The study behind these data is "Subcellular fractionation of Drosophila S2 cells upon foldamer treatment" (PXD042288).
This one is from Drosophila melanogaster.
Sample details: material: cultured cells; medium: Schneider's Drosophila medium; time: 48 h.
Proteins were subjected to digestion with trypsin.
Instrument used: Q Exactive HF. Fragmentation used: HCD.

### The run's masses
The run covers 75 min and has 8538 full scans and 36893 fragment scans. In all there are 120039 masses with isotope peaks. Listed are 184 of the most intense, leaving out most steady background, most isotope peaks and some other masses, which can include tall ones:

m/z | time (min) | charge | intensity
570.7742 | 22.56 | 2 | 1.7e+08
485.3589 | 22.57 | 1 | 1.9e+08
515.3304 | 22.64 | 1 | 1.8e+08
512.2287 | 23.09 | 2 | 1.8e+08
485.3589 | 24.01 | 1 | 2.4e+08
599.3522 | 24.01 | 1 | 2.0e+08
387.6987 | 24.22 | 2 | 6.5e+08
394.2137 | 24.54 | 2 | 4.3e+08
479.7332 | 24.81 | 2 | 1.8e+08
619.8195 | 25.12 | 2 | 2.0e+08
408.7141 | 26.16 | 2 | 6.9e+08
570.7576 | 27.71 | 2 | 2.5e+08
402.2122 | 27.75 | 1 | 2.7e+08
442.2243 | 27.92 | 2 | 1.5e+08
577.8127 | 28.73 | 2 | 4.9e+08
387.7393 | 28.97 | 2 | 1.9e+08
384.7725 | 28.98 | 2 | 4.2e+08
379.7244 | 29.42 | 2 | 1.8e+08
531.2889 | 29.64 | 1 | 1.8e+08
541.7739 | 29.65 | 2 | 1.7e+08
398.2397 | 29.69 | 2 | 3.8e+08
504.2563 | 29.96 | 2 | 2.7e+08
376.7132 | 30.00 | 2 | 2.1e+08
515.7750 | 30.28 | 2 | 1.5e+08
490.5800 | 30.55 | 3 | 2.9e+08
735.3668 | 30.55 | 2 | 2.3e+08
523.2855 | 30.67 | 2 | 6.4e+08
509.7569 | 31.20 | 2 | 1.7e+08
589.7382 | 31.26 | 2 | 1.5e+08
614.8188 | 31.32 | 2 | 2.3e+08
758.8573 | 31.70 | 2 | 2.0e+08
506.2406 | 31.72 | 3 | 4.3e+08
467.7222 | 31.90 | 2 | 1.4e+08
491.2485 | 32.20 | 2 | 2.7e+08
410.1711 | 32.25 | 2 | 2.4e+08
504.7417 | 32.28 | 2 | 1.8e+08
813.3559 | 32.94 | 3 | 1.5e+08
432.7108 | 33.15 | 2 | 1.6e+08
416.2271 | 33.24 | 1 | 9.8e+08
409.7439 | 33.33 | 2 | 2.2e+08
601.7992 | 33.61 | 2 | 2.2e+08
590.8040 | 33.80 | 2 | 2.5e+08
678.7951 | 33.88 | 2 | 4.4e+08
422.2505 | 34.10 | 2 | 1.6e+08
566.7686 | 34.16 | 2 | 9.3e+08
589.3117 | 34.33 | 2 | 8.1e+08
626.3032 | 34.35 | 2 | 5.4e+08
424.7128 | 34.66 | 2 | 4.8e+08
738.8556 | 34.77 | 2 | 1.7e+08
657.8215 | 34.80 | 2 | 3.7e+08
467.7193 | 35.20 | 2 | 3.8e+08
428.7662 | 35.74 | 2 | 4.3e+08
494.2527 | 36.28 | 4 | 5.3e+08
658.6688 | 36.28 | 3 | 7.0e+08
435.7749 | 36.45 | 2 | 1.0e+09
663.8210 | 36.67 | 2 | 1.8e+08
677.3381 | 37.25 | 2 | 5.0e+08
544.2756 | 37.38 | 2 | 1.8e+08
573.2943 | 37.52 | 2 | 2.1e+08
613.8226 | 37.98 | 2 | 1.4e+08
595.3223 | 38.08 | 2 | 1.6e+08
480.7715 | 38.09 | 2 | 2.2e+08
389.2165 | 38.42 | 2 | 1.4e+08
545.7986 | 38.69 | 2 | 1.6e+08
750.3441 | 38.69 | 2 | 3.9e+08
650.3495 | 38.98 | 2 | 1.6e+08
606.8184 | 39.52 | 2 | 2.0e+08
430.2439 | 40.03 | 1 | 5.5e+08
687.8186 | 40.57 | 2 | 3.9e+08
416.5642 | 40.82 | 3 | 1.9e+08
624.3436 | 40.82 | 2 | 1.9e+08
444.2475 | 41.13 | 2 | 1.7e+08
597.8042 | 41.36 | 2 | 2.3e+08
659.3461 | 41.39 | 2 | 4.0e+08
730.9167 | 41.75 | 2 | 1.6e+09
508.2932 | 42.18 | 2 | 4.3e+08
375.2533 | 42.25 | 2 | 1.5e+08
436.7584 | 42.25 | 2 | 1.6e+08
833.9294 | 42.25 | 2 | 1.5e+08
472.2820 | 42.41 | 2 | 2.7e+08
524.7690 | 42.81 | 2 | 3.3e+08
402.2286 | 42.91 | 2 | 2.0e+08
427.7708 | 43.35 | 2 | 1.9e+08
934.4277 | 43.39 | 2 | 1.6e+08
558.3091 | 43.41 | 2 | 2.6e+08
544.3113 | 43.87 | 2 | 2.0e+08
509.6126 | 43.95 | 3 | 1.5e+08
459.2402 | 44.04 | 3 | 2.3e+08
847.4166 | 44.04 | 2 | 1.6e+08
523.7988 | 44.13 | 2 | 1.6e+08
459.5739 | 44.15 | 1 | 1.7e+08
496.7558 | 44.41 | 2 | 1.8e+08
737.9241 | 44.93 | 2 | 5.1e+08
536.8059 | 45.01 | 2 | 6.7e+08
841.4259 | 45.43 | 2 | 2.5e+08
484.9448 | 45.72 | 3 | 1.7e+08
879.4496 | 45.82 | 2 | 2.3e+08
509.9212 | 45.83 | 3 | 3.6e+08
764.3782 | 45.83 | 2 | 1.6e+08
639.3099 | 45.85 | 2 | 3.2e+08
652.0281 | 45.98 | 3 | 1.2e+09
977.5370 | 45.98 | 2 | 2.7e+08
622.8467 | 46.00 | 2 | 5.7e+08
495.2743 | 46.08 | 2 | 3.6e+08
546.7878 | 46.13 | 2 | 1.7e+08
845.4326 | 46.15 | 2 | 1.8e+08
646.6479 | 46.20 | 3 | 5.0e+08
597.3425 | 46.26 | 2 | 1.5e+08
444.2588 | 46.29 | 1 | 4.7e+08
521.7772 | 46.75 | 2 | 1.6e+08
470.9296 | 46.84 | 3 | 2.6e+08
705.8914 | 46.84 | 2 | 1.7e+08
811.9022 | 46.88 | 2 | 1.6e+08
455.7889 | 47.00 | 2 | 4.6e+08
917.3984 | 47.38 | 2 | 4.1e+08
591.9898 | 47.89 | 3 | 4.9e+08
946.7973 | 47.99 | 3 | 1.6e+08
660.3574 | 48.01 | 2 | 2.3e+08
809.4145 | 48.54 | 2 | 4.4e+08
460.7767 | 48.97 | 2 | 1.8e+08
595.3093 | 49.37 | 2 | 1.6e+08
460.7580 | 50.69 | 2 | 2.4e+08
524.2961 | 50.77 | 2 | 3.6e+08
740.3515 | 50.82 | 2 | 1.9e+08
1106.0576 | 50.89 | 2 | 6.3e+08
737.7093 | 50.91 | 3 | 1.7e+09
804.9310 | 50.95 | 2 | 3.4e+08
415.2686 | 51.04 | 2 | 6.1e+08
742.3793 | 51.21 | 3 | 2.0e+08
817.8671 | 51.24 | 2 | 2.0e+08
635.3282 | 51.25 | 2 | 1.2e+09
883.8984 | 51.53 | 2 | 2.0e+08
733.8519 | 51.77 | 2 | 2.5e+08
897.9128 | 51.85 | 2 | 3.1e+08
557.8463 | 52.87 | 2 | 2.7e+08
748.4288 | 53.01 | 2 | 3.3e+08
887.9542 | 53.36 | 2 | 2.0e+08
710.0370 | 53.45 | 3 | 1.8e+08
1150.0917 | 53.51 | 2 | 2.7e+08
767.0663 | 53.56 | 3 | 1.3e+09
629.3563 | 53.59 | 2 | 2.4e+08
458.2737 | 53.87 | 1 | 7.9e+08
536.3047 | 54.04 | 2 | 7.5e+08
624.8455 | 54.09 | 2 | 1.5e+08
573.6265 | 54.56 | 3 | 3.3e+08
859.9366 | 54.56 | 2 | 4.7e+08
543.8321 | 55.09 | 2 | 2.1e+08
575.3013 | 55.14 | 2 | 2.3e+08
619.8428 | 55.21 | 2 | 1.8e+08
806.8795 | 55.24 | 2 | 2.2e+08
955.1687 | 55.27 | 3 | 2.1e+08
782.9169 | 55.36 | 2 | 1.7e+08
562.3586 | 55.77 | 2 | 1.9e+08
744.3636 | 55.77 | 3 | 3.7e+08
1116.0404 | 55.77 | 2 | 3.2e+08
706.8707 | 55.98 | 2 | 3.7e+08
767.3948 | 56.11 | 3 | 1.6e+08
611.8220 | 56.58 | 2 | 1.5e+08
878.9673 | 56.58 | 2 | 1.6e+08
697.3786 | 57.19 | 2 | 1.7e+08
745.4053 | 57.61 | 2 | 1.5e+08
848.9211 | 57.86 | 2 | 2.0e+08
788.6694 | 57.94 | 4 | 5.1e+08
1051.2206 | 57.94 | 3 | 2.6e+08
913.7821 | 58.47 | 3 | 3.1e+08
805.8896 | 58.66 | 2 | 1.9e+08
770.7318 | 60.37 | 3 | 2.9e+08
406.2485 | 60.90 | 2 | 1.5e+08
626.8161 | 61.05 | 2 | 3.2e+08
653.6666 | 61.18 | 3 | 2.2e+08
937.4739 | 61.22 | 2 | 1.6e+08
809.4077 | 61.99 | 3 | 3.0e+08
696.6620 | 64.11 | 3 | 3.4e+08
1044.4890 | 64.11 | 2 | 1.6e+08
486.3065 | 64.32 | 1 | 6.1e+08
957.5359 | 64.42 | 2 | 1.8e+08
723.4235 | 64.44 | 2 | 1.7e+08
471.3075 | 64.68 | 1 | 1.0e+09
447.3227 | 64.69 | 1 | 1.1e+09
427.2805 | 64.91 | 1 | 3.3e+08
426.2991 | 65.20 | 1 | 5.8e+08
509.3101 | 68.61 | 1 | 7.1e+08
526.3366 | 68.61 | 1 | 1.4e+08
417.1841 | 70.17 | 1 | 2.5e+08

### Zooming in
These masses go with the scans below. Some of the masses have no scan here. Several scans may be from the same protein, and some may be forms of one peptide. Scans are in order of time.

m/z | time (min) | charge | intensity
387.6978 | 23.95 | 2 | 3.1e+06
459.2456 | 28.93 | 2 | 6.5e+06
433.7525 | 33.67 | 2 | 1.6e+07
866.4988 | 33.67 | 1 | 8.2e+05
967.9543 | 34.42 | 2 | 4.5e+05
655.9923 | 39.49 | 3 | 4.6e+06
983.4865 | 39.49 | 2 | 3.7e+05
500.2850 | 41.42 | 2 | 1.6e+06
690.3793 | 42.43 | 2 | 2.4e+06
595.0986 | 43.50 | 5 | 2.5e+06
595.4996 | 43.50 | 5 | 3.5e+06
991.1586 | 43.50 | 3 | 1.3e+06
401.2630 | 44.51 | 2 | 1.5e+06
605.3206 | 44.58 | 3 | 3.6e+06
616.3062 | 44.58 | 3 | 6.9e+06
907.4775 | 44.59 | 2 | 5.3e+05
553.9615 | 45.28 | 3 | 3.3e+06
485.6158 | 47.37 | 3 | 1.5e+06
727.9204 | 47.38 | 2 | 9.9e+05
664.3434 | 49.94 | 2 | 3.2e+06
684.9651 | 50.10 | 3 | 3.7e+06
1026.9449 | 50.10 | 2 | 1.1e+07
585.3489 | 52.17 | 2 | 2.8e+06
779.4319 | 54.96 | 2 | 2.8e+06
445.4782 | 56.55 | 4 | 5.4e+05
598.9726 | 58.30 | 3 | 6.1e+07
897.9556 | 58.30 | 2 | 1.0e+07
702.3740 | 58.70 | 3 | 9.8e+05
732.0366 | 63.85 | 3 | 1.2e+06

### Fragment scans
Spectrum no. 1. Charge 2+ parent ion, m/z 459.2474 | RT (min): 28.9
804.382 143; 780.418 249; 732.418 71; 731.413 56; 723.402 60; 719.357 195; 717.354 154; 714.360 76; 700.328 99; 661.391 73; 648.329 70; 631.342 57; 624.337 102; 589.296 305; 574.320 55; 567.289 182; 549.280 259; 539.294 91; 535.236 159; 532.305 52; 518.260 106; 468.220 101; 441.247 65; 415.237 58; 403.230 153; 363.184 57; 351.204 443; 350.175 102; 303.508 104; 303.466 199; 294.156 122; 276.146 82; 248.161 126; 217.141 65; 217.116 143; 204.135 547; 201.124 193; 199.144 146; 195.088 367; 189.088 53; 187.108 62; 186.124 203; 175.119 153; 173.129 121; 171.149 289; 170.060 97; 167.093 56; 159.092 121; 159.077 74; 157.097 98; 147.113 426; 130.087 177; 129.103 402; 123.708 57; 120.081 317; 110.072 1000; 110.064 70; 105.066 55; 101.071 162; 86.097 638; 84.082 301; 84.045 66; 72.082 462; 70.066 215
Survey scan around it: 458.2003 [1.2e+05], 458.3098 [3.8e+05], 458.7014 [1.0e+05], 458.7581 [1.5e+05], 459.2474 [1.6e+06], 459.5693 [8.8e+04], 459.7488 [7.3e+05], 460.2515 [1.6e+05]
Hits:
  HGVSSVFGK - confident
What each peak is:
y1	147.113
y2	204.135
y3	351.204
y6	624.337
y7	723.402
b2	195.088
b3	294.156
b5	468.220
b6	567.289
b7	714.360
y1-H2O	129.103
y1-NH3	130.087
y2-H2O	186.124
y2-NH3	187.108
b3-H2O	276.146
b6-H2O	549.280
a2	167.093
a6	539.294
int. GV	157.097
imm V	72.082
imm K-NH3	84.082
imm H	110.072
imm F	120.081
Probable second peptide in the scan: LSQADIDR/2 at m/z 459.24, with y1 175.119, b2 201.124, y3 403.230, y4 518.260, y5 589.296, y6 717.354, y7 804.382

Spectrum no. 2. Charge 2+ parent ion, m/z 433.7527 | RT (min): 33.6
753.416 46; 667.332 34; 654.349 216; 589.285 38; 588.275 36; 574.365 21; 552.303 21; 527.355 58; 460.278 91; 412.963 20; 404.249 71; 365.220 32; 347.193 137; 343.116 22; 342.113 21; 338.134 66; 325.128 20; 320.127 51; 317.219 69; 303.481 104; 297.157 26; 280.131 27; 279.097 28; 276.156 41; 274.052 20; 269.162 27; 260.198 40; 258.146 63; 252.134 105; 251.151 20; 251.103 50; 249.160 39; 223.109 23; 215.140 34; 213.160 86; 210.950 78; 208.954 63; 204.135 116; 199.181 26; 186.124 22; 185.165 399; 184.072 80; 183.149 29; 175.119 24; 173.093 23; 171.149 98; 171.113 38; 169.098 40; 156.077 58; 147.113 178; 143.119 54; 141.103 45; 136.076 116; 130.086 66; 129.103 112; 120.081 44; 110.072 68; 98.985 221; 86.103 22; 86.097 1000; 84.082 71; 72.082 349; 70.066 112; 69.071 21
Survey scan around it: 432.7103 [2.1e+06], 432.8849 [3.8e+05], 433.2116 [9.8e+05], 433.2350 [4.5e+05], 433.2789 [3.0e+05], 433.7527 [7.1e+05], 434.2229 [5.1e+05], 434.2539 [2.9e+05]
Hits:
  IVSYSIGK - confident
What each peak is:
y1	147.113
y2	204.135
y3	317.219
y4	404.249
y6	654.349
y7	753.416
b2	213.160
y1-H2O	129.103
y1-NH3	130.086
y2-H2O	186.124
a2	185.165
int. IG-CO	143.119
int. IG	171.113
int. SY-CO	223.109
int. SY	251.103
int. SIG	258.146
int. SYS-H2O	320.127
int. SYS	338.134
imm V	72.082
imm K-NH3	84.082
imm L/I	86.097
imm Y	136.076

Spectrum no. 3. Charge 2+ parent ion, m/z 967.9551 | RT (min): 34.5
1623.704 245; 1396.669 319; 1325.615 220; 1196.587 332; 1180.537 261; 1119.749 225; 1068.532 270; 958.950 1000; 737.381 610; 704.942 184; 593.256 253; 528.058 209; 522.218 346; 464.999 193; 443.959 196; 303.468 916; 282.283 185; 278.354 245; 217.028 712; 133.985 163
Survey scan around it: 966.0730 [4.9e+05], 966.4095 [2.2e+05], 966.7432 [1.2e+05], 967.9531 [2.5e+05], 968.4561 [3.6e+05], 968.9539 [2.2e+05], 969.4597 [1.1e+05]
Hits:
  QPSPEAEQTTEPASSTFK - fairly confident
What each peak is:
y7	737.381
y10	1068.532
y11	1196.587
y12	1325.615
y13	1396.669
b5-NH3	522.218
b6-NH3	593.256
b11-H2O	1180.537
b16-H2O	1623.704
parent-H2O^2+	958.950

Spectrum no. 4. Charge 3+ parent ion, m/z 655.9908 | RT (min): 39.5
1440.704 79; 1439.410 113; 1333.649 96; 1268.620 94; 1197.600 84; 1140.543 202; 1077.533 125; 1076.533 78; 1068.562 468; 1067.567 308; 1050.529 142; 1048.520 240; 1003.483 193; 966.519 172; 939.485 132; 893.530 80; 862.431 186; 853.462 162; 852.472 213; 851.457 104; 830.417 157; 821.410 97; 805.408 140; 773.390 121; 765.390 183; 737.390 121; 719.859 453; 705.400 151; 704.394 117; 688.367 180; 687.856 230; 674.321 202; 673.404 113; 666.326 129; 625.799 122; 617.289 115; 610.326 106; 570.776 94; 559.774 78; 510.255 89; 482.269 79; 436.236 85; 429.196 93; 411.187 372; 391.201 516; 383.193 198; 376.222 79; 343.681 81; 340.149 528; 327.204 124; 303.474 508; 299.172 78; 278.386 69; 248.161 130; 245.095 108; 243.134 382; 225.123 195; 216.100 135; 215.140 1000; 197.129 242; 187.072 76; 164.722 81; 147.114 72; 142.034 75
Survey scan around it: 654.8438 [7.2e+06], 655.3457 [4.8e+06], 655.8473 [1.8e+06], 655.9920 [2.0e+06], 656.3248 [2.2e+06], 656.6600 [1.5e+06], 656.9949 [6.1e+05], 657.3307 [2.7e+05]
Hits:
  ELDAVGIQHTEVGPEPM(ox)K - confident
What each peak is:
y1	147.114
y3	391.201
y6	674.321
y7	773.390
y9	1003.483
y10	1140.543
y10^2+	570.776
y13^2+	719.859
y16^2+	862.431
b2	243.134
b4	429.196
y3-CH4SO	327.204
y6-CH4SO	610.326
y9-CH4SO	939.485
y11-H2O^2+	625.799
y13-CH4SO^2+	687.856
b2-H2O	225.123
b3-H2O	340.149
b4-H2O	411.187
b5-H2O	510.255
a2	215.140
int. DA	187.072
int. PM(ox)	245.095
int. GIQ	299.172
int. EVGP	383.193
int. GIQH	436.236

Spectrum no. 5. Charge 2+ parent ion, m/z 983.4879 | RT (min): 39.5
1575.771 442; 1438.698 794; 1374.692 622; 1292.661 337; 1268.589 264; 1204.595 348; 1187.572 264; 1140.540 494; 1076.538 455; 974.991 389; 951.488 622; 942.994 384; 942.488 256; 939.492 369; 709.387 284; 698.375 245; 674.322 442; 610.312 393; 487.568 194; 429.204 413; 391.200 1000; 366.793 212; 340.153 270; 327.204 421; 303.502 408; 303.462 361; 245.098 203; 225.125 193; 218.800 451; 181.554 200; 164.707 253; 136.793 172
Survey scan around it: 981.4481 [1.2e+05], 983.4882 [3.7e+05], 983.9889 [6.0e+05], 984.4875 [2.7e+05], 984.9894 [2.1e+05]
The same neutral mass as scan 4, in a different charge state and at about the same time. The peaks in common include scan 4's b4, y3, y6 and y10.
Hits:
  ELDAVGIQHTEVGPEPM(ox)K - fairly confident
What each peak is:
y3	391.200
y6	674.322
y10	1140.540
y11	1268.589
y13	1438.698
b4	429.204
b7	698.375
b12	1292.661
b15	1575.771
y3-CH4SO	327.204
y7-CH4SO	709.387
y10-CH4SO	1076.538
y11-CH4SO	1204.595
b2-H2O	225.125
b3-H2O	340.153
parent-CH4SO^2+	951.488
int. PM(ox)	245.098

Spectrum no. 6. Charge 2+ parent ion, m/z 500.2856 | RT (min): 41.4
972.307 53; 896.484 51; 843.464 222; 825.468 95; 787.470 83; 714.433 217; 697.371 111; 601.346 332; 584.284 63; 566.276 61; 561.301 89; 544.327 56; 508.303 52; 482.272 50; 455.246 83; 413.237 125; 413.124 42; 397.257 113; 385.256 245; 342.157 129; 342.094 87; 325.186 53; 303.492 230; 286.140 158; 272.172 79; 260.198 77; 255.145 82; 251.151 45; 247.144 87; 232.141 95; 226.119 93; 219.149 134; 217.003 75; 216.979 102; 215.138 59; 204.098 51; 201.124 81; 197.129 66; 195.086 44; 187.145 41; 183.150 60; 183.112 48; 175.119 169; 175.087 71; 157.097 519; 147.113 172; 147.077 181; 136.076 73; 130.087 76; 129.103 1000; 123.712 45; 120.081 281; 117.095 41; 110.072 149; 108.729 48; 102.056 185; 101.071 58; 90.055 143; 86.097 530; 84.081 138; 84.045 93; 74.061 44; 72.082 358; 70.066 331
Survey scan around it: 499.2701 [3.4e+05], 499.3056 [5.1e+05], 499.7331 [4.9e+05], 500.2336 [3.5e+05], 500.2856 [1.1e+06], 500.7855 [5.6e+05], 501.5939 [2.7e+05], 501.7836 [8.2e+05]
Hits:
  GVELGFHIK - confident
What each peak is:
y1	147.113
y2	260.198
y3	397.257
y4	544.327
y5	601.346
y6	714.433
y7	843.464
b2	157.097
b3	286.140
y1-NH3	130.087
y7-H2O	825.468
y7-H2O^2+	413.237
a2	129.103
int. HI	251.151
int. GFH	342.157
imm V	72.082
imm E-H2O	84.045
imm K-NH3	84.081
imm L/I	86.097
imm E	102.056
imm H	110.072
imm F	120.081

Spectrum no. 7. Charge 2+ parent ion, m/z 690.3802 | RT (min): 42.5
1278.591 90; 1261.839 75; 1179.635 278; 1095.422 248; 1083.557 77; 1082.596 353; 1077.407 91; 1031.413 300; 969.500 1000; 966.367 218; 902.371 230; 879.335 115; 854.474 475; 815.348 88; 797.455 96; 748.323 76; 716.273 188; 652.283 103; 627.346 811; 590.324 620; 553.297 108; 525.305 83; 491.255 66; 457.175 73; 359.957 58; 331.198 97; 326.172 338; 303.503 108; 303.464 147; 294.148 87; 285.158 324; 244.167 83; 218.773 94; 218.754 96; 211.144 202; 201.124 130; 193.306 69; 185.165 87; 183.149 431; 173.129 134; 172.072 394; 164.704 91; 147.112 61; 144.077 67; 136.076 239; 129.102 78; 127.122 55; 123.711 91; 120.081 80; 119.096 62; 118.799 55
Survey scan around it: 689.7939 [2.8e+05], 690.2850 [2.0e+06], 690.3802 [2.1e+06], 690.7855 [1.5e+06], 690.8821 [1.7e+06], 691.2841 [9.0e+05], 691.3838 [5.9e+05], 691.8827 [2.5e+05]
Hits:
  VTPLDGGLPAGASPK - confident
What each peak is:
y1	147.112
y2	244.167
y3	331.198
y7	627.346
y9	797.455
y10	854.474
y11	969.500
y12	1082.596
y13	1179.635
y13^2+	590.324
b2	201.124
y1-H2O	129.102
a2	173.129
int. PL-CO	183.149
int. PL	211.144
int. PLD	326.172
int. PLDGGL	553.297

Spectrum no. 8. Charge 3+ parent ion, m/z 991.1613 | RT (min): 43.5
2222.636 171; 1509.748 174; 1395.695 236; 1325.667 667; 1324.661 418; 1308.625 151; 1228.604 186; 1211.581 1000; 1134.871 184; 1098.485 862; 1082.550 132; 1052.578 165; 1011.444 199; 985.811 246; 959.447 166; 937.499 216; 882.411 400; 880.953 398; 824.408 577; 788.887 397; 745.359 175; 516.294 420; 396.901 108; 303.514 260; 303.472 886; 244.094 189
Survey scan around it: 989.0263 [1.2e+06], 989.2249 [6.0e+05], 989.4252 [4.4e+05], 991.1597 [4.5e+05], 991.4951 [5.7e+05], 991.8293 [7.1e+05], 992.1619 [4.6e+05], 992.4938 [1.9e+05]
Hits:
  DQLTPVRIEGTDHNAIISEHNDLGNGR - fairly confident
What each peak is:
y5	516.294
y7	745.359
y8	882.411
y9	1011.444
y10	1098.485
y11	1211.581
y12	1324.661
y13	1395.695
y14	1509.748
b2	244.094
b9	1052.578
b12	1325.667
b14^2+	788.887
b15^2+	824.408
b16^2+	880.953
b17^2+	937.499
b22^2+	1228.604
b12-NH3	1308.625

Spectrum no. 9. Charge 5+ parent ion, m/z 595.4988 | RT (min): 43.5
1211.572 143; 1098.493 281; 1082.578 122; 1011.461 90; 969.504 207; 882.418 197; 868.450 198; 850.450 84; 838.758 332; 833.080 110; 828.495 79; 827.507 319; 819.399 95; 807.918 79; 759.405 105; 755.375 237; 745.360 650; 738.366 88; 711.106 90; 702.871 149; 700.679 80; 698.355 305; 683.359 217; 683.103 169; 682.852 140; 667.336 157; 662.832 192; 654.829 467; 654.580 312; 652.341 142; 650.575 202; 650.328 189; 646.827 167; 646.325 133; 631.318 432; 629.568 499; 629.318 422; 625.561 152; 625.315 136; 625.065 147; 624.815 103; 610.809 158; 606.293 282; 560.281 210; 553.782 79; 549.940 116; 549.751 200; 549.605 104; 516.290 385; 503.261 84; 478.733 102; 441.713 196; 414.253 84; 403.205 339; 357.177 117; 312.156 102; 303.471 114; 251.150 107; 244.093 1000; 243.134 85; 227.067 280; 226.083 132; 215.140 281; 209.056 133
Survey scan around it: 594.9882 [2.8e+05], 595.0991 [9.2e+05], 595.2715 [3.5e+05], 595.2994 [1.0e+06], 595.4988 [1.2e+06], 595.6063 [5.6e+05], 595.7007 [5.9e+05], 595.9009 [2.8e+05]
Hits:
  DQLTPVRIEGTDHNAIISEHNDLGNGR at M+2 - confident
What each peak is:
y4	403.205
y5	516.290
y6	631.318
y7	745.360
y8	882.418
y8^2+	441.713
y9	1011.461
y10	1098.493
y10^2+	549.751
y11	1211.572
y11^2+	606.293
y12^2+	662.832
y13^2+	698.355
y14^2+	755.375
y15^3+	549.605
y23^3+	838.758
b2	244.093
b3	357.177
b15^3+	549.940
b22^3+	819.399
b2-H2O	226.083
b2-NH3	227.067
b12-NH3^2+	654.829
int. LT	215.140
int. IE	243.134

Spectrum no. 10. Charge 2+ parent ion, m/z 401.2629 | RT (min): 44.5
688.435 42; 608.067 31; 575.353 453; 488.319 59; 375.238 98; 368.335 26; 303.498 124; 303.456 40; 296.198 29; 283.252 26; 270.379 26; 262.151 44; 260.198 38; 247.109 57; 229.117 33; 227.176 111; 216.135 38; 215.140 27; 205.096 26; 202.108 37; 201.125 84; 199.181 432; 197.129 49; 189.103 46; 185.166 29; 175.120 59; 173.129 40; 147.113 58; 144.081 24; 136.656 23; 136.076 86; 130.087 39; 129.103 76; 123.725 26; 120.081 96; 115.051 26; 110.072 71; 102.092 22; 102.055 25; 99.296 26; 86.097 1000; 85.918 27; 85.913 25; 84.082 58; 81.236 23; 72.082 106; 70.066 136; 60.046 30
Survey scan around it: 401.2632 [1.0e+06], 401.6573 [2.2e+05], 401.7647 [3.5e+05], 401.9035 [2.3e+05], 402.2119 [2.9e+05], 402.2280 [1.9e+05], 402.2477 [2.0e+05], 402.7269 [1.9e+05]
Hits:
  LLSLISR - leaning
  LLSLLSR - doubtful
What each peak is for the first candidate:
y1	175.120
y2	262.151
y3	375.238
y4	488.319
y5	575.353
y6	688.435
b2	227.176
b3-H2O	296.198
a2	199.181
int. LS-CO	173.129
int. LS	201.125
imm S	60.046
imm L/I	86.097

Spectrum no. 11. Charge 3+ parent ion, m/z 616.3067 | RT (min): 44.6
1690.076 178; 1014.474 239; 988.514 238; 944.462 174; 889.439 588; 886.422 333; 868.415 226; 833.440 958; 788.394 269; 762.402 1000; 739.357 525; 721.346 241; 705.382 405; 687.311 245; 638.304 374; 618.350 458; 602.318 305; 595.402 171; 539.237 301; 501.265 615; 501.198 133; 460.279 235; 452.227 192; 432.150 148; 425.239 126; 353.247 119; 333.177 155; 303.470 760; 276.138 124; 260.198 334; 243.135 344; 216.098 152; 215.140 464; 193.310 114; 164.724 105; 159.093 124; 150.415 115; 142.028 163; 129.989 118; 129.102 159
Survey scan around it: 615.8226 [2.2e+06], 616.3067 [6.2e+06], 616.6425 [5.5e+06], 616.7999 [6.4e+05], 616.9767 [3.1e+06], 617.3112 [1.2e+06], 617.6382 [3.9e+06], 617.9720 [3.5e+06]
Hits:
  SQWHVTFQAGSGTAELK - confident
What each peak is:
y2	260.198
y4	460.279
y6	618.350
y7	705.382
y8	762.402
y9	833.440
b2	216.098
b4	539.237
b5	638.304
b6	739.357
b7	886.422
b8	1014.474
y1-H2O	129.102
y10-NH3	944.462
b6-H2O	721.346
b7-H2O	868.415
int. EL-CO	215.140
int. EL	243.135
int. FQ	276.138
imm W	159.093

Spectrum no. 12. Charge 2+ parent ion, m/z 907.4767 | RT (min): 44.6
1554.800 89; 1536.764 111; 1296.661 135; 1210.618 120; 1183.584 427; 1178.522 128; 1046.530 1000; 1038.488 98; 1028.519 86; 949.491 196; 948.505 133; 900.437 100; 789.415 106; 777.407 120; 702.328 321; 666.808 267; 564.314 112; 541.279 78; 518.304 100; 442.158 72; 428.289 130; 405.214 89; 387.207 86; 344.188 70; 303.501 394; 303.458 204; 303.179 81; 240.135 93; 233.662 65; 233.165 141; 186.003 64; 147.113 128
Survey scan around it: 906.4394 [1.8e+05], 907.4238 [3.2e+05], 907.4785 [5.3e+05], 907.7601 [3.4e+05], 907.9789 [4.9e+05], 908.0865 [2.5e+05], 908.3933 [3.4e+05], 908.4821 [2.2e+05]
Hits:
  FIGSLLHEQGQGADTIK - confident
What each peak is:
y1	147.113
y8	789.415
y10	1046.530
y11	1183.584
y12	1296.661
y15^2+	777.407
b4	405.214
b5	518.304
b11	1210.618
y9-NH3	900.437
y10-H2O	1028.519
b4-H2O	387.207
b15-H2O	1536.764
a2	233.165

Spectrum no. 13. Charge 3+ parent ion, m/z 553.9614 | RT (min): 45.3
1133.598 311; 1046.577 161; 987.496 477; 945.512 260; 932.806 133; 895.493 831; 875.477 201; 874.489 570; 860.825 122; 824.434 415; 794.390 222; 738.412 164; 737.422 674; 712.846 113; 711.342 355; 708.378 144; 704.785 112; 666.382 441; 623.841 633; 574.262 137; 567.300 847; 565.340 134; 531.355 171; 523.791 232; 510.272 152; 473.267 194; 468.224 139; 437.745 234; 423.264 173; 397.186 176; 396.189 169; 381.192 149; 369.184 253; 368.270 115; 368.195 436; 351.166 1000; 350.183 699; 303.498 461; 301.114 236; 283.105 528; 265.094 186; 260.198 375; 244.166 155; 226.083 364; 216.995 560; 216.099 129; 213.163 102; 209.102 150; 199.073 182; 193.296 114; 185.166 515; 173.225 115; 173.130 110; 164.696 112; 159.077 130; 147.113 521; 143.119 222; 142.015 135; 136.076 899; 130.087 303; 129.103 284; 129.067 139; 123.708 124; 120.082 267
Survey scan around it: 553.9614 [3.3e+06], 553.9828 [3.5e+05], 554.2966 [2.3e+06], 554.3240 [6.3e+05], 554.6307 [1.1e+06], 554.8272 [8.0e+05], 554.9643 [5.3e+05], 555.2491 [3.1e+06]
Hits:
  ENGIISTAHATAAYLK - confident
What each peak is:
y1	147.113
y2	260.198
y3	423.264
y5	565.340
y6	666.382
y7	737.422
y8	874.489
y8^2+	437.745
y9	945.512
y9^2+	473.267
y10	1046.577
y10^2+	523.791
y11	1133.598
y11^2+	567.300
y12^2+	623.841
b3	301.114
y1-H2O	129.103
y1-NH3	130.087
b2-H2O	226.083
b3-H2O	283.105
b4-H2O	396.189
a2	216.099
int. AH	209.102
int. TAHA	381.192
int. STAH	397.186
imm Y	136.076

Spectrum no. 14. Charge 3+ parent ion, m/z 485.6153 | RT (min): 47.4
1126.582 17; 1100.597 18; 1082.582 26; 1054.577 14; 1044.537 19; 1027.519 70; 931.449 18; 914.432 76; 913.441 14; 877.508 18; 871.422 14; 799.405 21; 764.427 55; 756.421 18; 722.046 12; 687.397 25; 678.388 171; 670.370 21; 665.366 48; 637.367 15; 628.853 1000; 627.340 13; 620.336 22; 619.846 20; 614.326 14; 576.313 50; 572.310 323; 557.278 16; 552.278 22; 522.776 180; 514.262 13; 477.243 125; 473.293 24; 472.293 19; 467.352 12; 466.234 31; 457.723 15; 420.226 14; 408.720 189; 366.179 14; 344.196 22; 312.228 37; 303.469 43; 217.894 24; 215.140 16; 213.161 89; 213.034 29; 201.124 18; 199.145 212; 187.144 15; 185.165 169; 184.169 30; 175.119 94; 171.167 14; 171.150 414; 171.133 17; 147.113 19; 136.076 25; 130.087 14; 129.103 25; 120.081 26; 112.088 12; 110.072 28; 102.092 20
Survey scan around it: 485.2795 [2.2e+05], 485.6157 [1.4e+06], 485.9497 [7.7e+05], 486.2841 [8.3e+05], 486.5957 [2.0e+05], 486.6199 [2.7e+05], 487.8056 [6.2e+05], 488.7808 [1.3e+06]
Hits:
  VVLVIDELNRER - confident
What each peak is:
y1	175.119
y5	687.397
y5^2+	344.196
y6^2+	408.720
y7^2+	466.234
y8	1044.537
y8^2+	522.776
y9^2+	572.310
y10^2+	628.853
y11^2+	678.388
b2	199.145
b3	312.228
y4-NH3	557.278
y5-NH3	670.370
y6-NH3	799.405
y7-H2O	913.441
y7-NH3	914.432
y7-NH3^2+	457.723
y8-NH3	1027.519
y8-NH3^2+	514.262
y9-NH3	1126.582
y10-H2O^2+	619.846
y10-NH3^2+	620.336
a2	171.150
int. VL-CO	185.165
int. VL	213.161
imm R-NH3	112.088

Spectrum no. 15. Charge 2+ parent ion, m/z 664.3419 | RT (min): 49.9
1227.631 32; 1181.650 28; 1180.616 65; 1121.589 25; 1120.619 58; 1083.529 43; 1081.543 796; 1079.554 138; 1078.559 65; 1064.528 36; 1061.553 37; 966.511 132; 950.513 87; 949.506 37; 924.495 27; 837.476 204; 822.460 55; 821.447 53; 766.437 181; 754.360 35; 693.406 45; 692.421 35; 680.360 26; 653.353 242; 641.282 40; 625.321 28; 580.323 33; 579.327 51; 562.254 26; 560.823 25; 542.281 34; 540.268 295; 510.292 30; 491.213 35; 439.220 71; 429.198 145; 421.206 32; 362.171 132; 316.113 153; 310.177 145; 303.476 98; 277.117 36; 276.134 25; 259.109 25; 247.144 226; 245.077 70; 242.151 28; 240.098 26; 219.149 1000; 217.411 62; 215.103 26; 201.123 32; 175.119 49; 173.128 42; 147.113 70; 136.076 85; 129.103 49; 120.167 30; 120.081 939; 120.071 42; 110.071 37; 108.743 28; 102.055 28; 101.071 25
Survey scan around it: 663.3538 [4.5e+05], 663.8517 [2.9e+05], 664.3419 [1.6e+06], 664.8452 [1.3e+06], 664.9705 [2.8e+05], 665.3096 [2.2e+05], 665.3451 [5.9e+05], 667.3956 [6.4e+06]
Hits:
  FVDEAIITEYK - confident
What each peak is:
y1	147.113
y2	310.177
y3	439.220
y4	540.268
y5	653.353
y6	766.437
y7	837.476
y8	966.511
y9	1081.543
y10	1180.616
b2	247.144
b3	362.171
b4	491.213
b5	562.254
y1-H2O	129.103
y3-H2O	421.206
y9-NH3	1064.528
a2	219.149
int. VD	215.103
int. DE	245.077
int. DEA	316.113
int. DEAI	429.198
imm E	102.055
imm F	120.081
imm Y	136.076

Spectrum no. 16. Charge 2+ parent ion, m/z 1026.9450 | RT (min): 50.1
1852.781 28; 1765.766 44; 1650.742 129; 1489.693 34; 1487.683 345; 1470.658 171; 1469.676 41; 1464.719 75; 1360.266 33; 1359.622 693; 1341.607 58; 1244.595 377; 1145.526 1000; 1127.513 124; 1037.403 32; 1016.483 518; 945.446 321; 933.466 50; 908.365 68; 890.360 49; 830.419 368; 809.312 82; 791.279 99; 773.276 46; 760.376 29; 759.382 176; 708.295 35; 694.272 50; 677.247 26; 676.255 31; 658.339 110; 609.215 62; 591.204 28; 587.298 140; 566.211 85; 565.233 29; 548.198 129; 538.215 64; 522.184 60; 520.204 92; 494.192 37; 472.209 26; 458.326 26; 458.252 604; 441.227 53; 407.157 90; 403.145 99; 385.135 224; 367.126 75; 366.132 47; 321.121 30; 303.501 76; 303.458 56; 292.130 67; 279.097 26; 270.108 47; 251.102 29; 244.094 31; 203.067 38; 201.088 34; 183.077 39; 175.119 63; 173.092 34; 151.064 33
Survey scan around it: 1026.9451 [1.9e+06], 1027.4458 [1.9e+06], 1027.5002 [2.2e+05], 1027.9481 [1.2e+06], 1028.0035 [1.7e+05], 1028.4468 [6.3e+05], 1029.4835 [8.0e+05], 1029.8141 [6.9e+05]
Hits:
  EASDYQDVEADATAEPWR - confident
What each peak is:
y1	175.119
y3	458.252
y4	587.298
y5	658.339
y6	759.382
y7	830.419
y8	945.446
y9	1016.483
y10	1145.526
y11	1244.595
y12	1359.622
y13	1487.683
y14	1650.742
y15	1765.766
b2	201.088
b4	403.145
b5	566.211
b6	694.272
b8	908.365
b9	1037.403
y3-NH3	441.227
y10-H2O	1127.513
y12-H2O	1341.607
y13-H2O	1469.676
y13-NH3	1470.658
b2-H2O	183.077
b3-H2O	270.108
b4-H2O	385.135
b5-H2O	548.198
b6-H2O	676.255
b6-NH3	677.247
b7-H2O	791.279
b8-H2O	890.360
a2	173.092
a5	538.215
int. SD	203.067
int. QD	244.094
int. DY-CO	251.102
int. DY	279.097
int. YQ	292.130
int. SDY	366.132
int. DYQ	407.157
int. QDVE	472.209
int. SDYQ	494.192
int. DYQD	522.184

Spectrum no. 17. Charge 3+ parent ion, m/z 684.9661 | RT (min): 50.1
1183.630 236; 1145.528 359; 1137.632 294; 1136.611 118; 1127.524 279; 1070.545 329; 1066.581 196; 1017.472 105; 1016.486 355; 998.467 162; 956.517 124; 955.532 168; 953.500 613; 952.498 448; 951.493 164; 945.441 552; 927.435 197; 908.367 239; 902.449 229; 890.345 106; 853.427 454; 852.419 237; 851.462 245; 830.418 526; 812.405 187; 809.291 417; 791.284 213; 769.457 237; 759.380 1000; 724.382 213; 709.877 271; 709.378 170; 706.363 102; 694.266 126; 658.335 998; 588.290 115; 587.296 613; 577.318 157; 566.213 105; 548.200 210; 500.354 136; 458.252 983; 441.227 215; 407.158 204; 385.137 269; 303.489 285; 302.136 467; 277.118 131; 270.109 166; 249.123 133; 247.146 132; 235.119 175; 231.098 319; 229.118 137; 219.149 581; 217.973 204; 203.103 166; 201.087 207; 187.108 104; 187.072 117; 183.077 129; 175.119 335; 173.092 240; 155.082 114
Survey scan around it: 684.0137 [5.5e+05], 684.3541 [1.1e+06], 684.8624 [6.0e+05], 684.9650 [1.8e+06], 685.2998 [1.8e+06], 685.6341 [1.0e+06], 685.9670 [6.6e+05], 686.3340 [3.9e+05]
The same neutral mass as scan 16, at another charge and at about the same time. Recurring here: that scan's y3, y4, y5, y6, y7, y8, y9 and y10.
Hits:
  EASDYQDVEADATAEPWR - confident
What each peak is:
y1	175.119
y3	458.252
y4	587.296
y5	658.335
y6	759.380
y7	830.418
y8	945.441
y9	1016.486
y10	1145.528
b2	201.087
b5	566.213
b6	694.266
b7	809.291
b8	908.367
y3-NH3	441.227
y7-H2O	812.405
y8-H2O	927.435
y9-H2O	998.467
y10-H2O	1127.524
b2-H2O	183.077
b3-H2O	270.109
b4-H2O	385.137
b5-H2O	548.200
b7-H2O	791.284
b8-H2O	890.345
a2	173.092
int. AD	187.072
int. VE	229.118
int. TAE	302.136
int. DYQ	407.158
Probable second peptide in the scan: FVAEGEPHIDGEPGDLIVR/3 at m/z 684.01, with b2 247.146, y4 500.354, y7 769.457, y10 1070.545, y11 1183.630

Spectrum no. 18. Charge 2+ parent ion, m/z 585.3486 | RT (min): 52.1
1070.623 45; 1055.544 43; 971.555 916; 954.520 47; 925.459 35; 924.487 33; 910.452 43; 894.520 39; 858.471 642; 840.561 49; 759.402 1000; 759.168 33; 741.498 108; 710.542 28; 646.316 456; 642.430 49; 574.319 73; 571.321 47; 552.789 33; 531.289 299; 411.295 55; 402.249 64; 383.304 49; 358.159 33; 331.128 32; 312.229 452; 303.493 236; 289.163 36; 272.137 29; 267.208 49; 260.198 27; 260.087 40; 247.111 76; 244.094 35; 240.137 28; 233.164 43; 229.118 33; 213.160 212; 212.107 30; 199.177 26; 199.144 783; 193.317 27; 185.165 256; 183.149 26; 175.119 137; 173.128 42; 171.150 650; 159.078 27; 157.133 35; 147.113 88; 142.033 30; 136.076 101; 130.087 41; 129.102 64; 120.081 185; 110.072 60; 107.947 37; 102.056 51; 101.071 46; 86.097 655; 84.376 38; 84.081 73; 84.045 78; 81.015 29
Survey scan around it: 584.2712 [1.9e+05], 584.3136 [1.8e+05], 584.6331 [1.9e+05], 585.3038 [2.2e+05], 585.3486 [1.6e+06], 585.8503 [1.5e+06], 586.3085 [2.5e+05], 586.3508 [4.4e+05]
Against scan 14, the neutral mass is about 285.14 Da lighter. Shared peaks include that scan's b2, b3 and y1. Moved by the same mass: that scan's y5 to 402.249 (y3 here), y8 to 759.402 (y6 here).
Hits:
  VVLVIDELNR - confident
What each peak is:
y1	175.119
y2	289.163
y3	402.249
y4	531.289
y5	646.316
y6	759.402
y7	858.471
y8	971.555
y9	1070.623
b2	199.144
b3	312.229
b4	411.295
y2-NH3	272.137
y8-NH3	954.520
a2	171.150
a4	383.304
int. VL-CO	185.165
int. VL	213.160
int. ID	229.118
int. IDE	358.159
imm E-H2O	84.045
imm L/I	86.097
imm E	102.056

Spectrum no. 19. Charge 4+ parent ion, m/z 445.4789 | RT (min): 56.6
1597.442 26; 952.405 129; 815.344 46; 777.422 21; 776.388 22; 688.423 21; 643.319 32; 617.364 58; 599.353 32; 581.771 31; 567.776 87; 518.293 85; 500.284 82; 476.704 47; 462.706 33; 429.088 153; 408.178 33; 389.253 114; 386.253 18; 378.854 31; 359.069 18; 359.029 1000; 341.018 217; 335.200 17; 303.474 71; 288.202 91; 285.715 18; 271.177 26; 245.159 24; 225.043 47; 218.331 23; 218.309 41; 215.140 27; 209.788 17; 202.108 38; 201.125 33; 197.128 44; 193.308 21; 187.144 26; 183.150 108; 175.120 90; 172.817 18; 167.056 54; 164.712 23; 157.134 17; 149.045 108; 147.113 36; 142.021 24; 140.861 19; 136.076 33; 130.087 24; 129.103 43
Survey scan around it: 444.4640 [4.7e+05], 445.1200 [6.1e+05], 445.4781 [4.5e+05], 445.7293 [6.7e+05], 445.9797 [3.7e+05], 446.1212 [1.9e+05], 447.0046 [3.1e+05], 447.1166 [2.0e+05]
Hits: unknown

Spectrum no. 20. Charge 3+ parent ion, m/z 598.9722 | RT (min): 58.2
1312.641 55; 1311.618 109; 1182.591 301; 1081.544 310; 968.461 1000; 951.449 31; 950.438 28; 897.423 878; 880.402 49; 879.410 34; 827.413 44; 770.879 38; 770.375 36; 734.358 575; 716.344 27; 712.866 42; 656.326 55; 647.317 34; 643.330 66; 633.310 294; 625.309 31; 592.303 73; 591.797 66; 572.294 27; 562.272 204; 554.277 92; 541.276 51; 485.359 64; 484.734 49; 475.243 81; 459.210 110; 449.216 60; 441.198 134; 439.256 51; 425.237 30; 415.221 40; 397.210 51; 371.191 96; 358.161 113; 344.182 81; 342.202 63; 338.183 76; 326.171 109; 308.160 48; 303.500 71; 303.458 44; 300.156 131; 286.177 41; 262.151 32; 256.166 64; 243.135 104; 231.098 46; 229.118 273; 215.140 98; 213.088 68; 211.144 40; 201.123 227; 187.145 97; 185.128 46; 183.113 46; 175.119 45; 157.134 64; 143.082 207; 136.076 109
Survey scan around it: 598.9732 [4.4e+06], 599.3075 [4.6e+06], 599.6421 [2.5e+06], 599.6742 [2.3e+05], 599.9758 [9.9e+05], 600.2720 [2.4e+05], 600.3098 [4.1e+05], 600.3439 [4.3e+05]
Hits:
  AALDLETLAYTASHYR - confident
What each peak is:
y1	175.119
y2	338.183
y3	475.243
y4	562.272
y5	633.310
y6	734.358
y7	897.423
y7^2+	449.216
y8	968.461
y8^2+	484.734
y9	1081.544
y9^2+	541.276
y10	1182.591
y10^2+	591.797
y11^2+	656.326
y12^2+	712.866
y13^2+	770.375
b2	143.082
b3	256.166
b4	371.191
y6-H2O	716.344
y7-H2O	879.410
y7-NH3	880.402
y11-H2O^2+	647.317
int. AL-CO	157.134
int. AL	185.128
int. TL-CO	187.145
int. LD-CO	201.123
int. ET-H2O	213.088
int. TL	215.140
int. LD	229.118
int. ET	231.098
int. LE	243.135
int. TLA	286.177
int. ALD	300.156
int. LET-H2O	326.171
int. LDL	342.202
int. LET	344.182
int. DLE	358.161
int. ETLA	415.221
int. DLET	459.210
imm Y	136.076
y10^2+ isotope	592.303
y13^2+ isotope	770.879

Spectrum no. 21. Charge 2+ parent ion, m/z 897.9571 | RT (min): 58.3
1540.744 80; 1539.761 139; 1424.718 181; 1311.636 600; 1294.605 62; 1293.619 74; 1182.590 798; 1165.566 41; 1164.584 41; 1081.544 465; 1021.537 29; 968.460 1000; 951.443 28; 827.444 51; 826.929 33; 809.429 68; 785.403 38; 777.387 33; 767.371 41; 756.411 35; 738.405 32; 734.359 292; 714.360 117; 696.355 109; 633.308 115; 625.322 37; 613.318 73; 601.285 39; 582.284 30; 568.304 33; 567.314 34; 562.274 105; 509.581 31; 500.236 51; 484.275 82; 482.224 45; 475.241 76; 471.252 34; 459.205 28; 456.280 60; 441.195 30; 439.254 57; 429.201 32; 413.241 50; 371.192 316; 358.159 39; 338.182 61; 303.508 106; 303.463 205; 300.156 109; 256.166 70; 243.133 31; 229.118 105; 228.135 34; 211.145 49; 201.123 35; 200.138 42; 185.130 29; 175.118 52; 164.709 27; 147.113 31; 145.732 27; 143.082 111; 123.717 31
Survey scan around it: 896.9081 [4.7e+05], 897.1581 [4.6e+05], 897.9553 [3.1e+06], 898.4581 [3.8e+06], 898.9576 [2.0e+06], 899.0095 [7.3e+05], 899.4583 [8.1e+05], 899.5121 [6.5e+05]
Same neutral mass as scan 20, in a different charge state and at about the same time. The peaks in common include that scan's y2, y3, y4, y5, y6, y8, y9 and y10.
Hits:
  AALDLETLAYTASHYR - confident
What each peak is:
y1	175.118
y2	338.182
y3	475.241
y4	562.274
y5	633.308
y6	734.359
y8	968.460
y9	1081.544
y10	1182.590
y11	1311.636
y12	1424.718
y13	1539.761
b2	143.082
b3	256.166
b4	371.192
b5	484.275
b6	613.318
b7	714.360
b8	827.444
y8-NH3	951.443
y10-H2O	1164.584
y10-NH3	1165.566
y11-H2O	1293.619
y11-NH3	1294.605
b7-H2O	696.355
a5	456.280
int. AL	185.130
int. LD-CO	201.123
int. LD	229.118
int. LE	243.133
int. ALD	300.156
int. DLE	358.159
int. ALDL	413.241

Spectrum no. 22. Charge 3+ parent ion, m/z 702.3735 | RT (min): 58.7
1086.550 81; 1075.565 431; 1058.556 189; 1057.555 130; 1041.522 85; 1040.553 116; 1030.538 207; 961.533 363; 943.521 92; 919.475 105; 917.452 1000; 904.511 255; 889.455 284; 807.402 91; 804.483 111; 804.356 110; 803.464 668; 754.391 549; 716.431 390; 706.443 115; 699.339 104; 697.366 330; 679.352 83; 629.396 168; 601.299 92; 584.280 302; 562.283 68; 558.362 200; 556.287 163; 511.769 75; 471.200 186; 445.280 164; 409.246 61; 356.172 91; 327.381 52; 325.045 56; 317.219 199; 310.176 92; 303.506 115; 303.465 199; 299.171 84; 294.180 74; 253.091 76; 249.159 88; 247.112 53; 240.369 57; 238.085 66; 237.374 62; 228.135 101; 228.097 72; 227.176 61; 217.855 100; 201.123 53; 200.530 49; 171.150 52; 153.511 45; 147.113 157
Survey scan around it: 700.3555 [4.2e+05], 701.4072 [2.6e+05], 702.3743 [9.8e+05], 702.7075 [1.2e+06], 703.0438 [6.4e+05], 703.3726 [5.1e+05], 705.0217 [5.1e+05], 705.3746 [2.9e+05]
Hits:
  AFHDLIGYINGTSSAIQGIK - confident
What each peak is:
y1	147.113
y3	317.219
y4	445.280
y5	558.362
y6	629.396
y7	716.431
y8	803.464
y9	904.511
y10	961.533
b3	356.172
b4	471.200
b5	584.280
b6	697.366
b7	754.391
b8	917.452
b9	1030.538
b11^2+	601.299
y10-H2O	943.521
y11-NH3	1058.556
b6-H2O	679.352
a5	556.287
a8	889.455
int. LI	227.176
int. IN	228.135
int. HD	253.091
int. IQG	299.171

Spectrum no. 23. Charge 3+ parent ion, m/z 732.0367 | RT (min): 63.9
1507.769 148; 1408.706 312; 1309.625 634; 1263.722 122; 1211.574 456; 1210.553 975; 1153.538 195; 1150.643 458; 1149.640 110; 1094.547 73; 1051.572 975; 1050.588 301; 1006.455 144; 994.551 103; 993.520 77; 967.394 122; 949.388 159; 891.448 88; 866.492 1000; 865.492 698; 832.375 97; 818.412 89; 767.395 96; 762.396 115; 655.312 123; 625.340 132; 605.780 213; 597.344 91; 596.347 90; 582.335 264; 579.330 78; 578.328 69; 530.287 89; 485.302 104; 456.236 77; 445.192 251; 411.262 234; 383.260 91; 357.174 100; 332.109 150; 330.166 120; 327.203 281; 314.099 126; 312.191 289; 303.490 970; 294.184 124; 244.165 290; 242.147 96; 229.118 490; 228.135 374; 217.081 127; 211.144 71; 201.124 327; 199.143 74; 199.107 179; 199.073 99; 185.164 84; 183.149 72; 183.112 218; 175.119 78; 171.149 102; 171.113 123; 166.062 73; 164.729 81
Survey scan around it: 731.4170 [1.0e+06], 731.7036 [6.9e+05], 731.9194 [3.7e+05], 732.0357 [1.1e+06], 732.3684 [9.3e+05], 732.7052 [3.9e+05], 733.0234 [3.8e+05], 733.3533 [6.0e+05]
Hits:
  LDTDIGAVVVGFDEHFSFPK at M+1 - confident
What each peak is:
y2	244.165
y5	625.340
y6	762.396
y7	891.448
y8	1006.455
y9	1153.538
y10	1210.553
y10^2+	605.780
y11	1309.625
y11^2+	655.312
y12	1408.706
y13	1507.769
y15^2+	818.412
b2	229.118
b3	330.166
b4	445.192
b8-H2O	767.395
a2	201.124
int. GAV	228.135
int. DTD-H2O	314.099
int. GAVV	327.203
int. DTD	332.109

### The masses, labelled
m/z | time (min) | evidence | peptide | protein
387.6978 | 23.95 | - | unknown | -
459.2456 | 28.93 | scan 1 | HGVSSVFGK | cpa
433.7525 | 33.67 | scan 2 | IVSYSIGK | cpa
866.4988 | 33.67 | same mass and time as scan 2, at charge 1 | IVSYSIGK | cpa
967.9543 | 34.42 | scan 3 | QPSPEAEQTTEPASSTFK | Elp5
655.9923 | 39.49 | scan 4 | ELDAVGIQHTEVGPEPM(ox)K | FI11325p (Q9VVL5)
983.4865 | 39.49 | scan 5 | ELDAVGIQHTEVGPEPM(ox)K | FI11325p (Q9VVL5)
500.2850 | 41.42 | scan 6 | GVELGFHIK | FI11325p (Q9VVL5)
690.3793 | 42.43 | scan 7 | VTPLDGGLPAGASPK | Elp5
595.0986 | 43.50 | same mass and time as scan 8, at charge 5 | DQLTPVRIEGTDHNAIISEHNDLGNGR | cpa
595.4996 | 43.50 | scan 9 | DQLTPVRIEGTDHNAIISEHNDLGNGR at M+2 | cpa
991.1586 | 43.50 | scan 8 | DQLTPVRIEGTDHNAIISEHNDLGNGR | cpa
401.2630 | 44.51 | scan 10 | LLSLISR (I or L uncertain) | Elp5 (or a close relative)
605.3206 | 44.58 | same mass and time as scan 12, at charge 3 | FIGSLLHEQGQGADTIK | Elp5
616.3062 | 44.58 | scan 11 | SQWHVTFQAGSGTAELK | cpa
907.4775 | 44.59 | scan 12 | FIGSLLHEQGQGADTIK | Elp5
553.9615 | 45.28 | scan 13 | ENGIISTAHATAAYLK | FI11325p (Q9VVL5)
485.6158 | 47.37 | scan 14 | VVLVIDELNRER | Elp5
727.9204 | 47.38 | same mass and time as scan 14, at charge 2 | VVLVIDELNRER | Elp5
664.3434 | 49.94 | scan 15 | FVDEAIITEYK | Ptpa
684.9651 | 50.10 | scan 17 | EASDYQDVEADATAEPWR | cpa
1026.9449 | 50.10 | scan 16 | EASDYQDVEADATAEPWR | cpa
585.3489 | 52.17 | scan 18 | VVLVIDELNR | Elp5
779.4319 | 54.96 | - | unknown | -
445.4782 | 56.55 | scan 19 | unknown | -
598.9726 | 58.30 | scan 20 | AALDLETLAYTASHYR | cpa
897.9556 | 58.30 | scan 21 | AALDLETLAYTASHYR | cpa
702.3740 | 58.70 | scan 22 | AFHDLIGYINGTSSAIQGIK | Ptpa
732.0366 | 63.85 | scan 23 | LDTDIGAVVVGFDEHFSFPK at M+1 | FI11325p (Q9VVL5)

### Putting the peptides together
- Scans 1, 2, 8, 9, 11, 16, 17, 20 and 21: 6 peptides of F-actin-capping protein subunit alpha (cpa, Q9W2N0). These scans cover residues 58-84, 102-144, 173-189 and 274-281 of its 286 residues.
- Scans 3, 7, 10, 12, 14 and 18: 6 peptides of Elongator complex protein 5 (Elp5, Q24050). These scans cover residues 12-23, 28-44, 152-158 and 180-212 of its 262 residues. 1 of the peptides could also come from a close relative.
- Scans 4, 5, 6, 13 and 23: 4 peptides of FI11325p (Dmel\CG5567, Q9VVL5). These scans cover residues 92-116, 135-152 and 165-184 of its 330 residues.
- Scans 15 and 22: 2 peptides of Serine/threonine-protein phosphatase 2A activator (Ptpa, Q9VQQ0). These scans cover residues 33-52 and 227-237 of its 398 residues.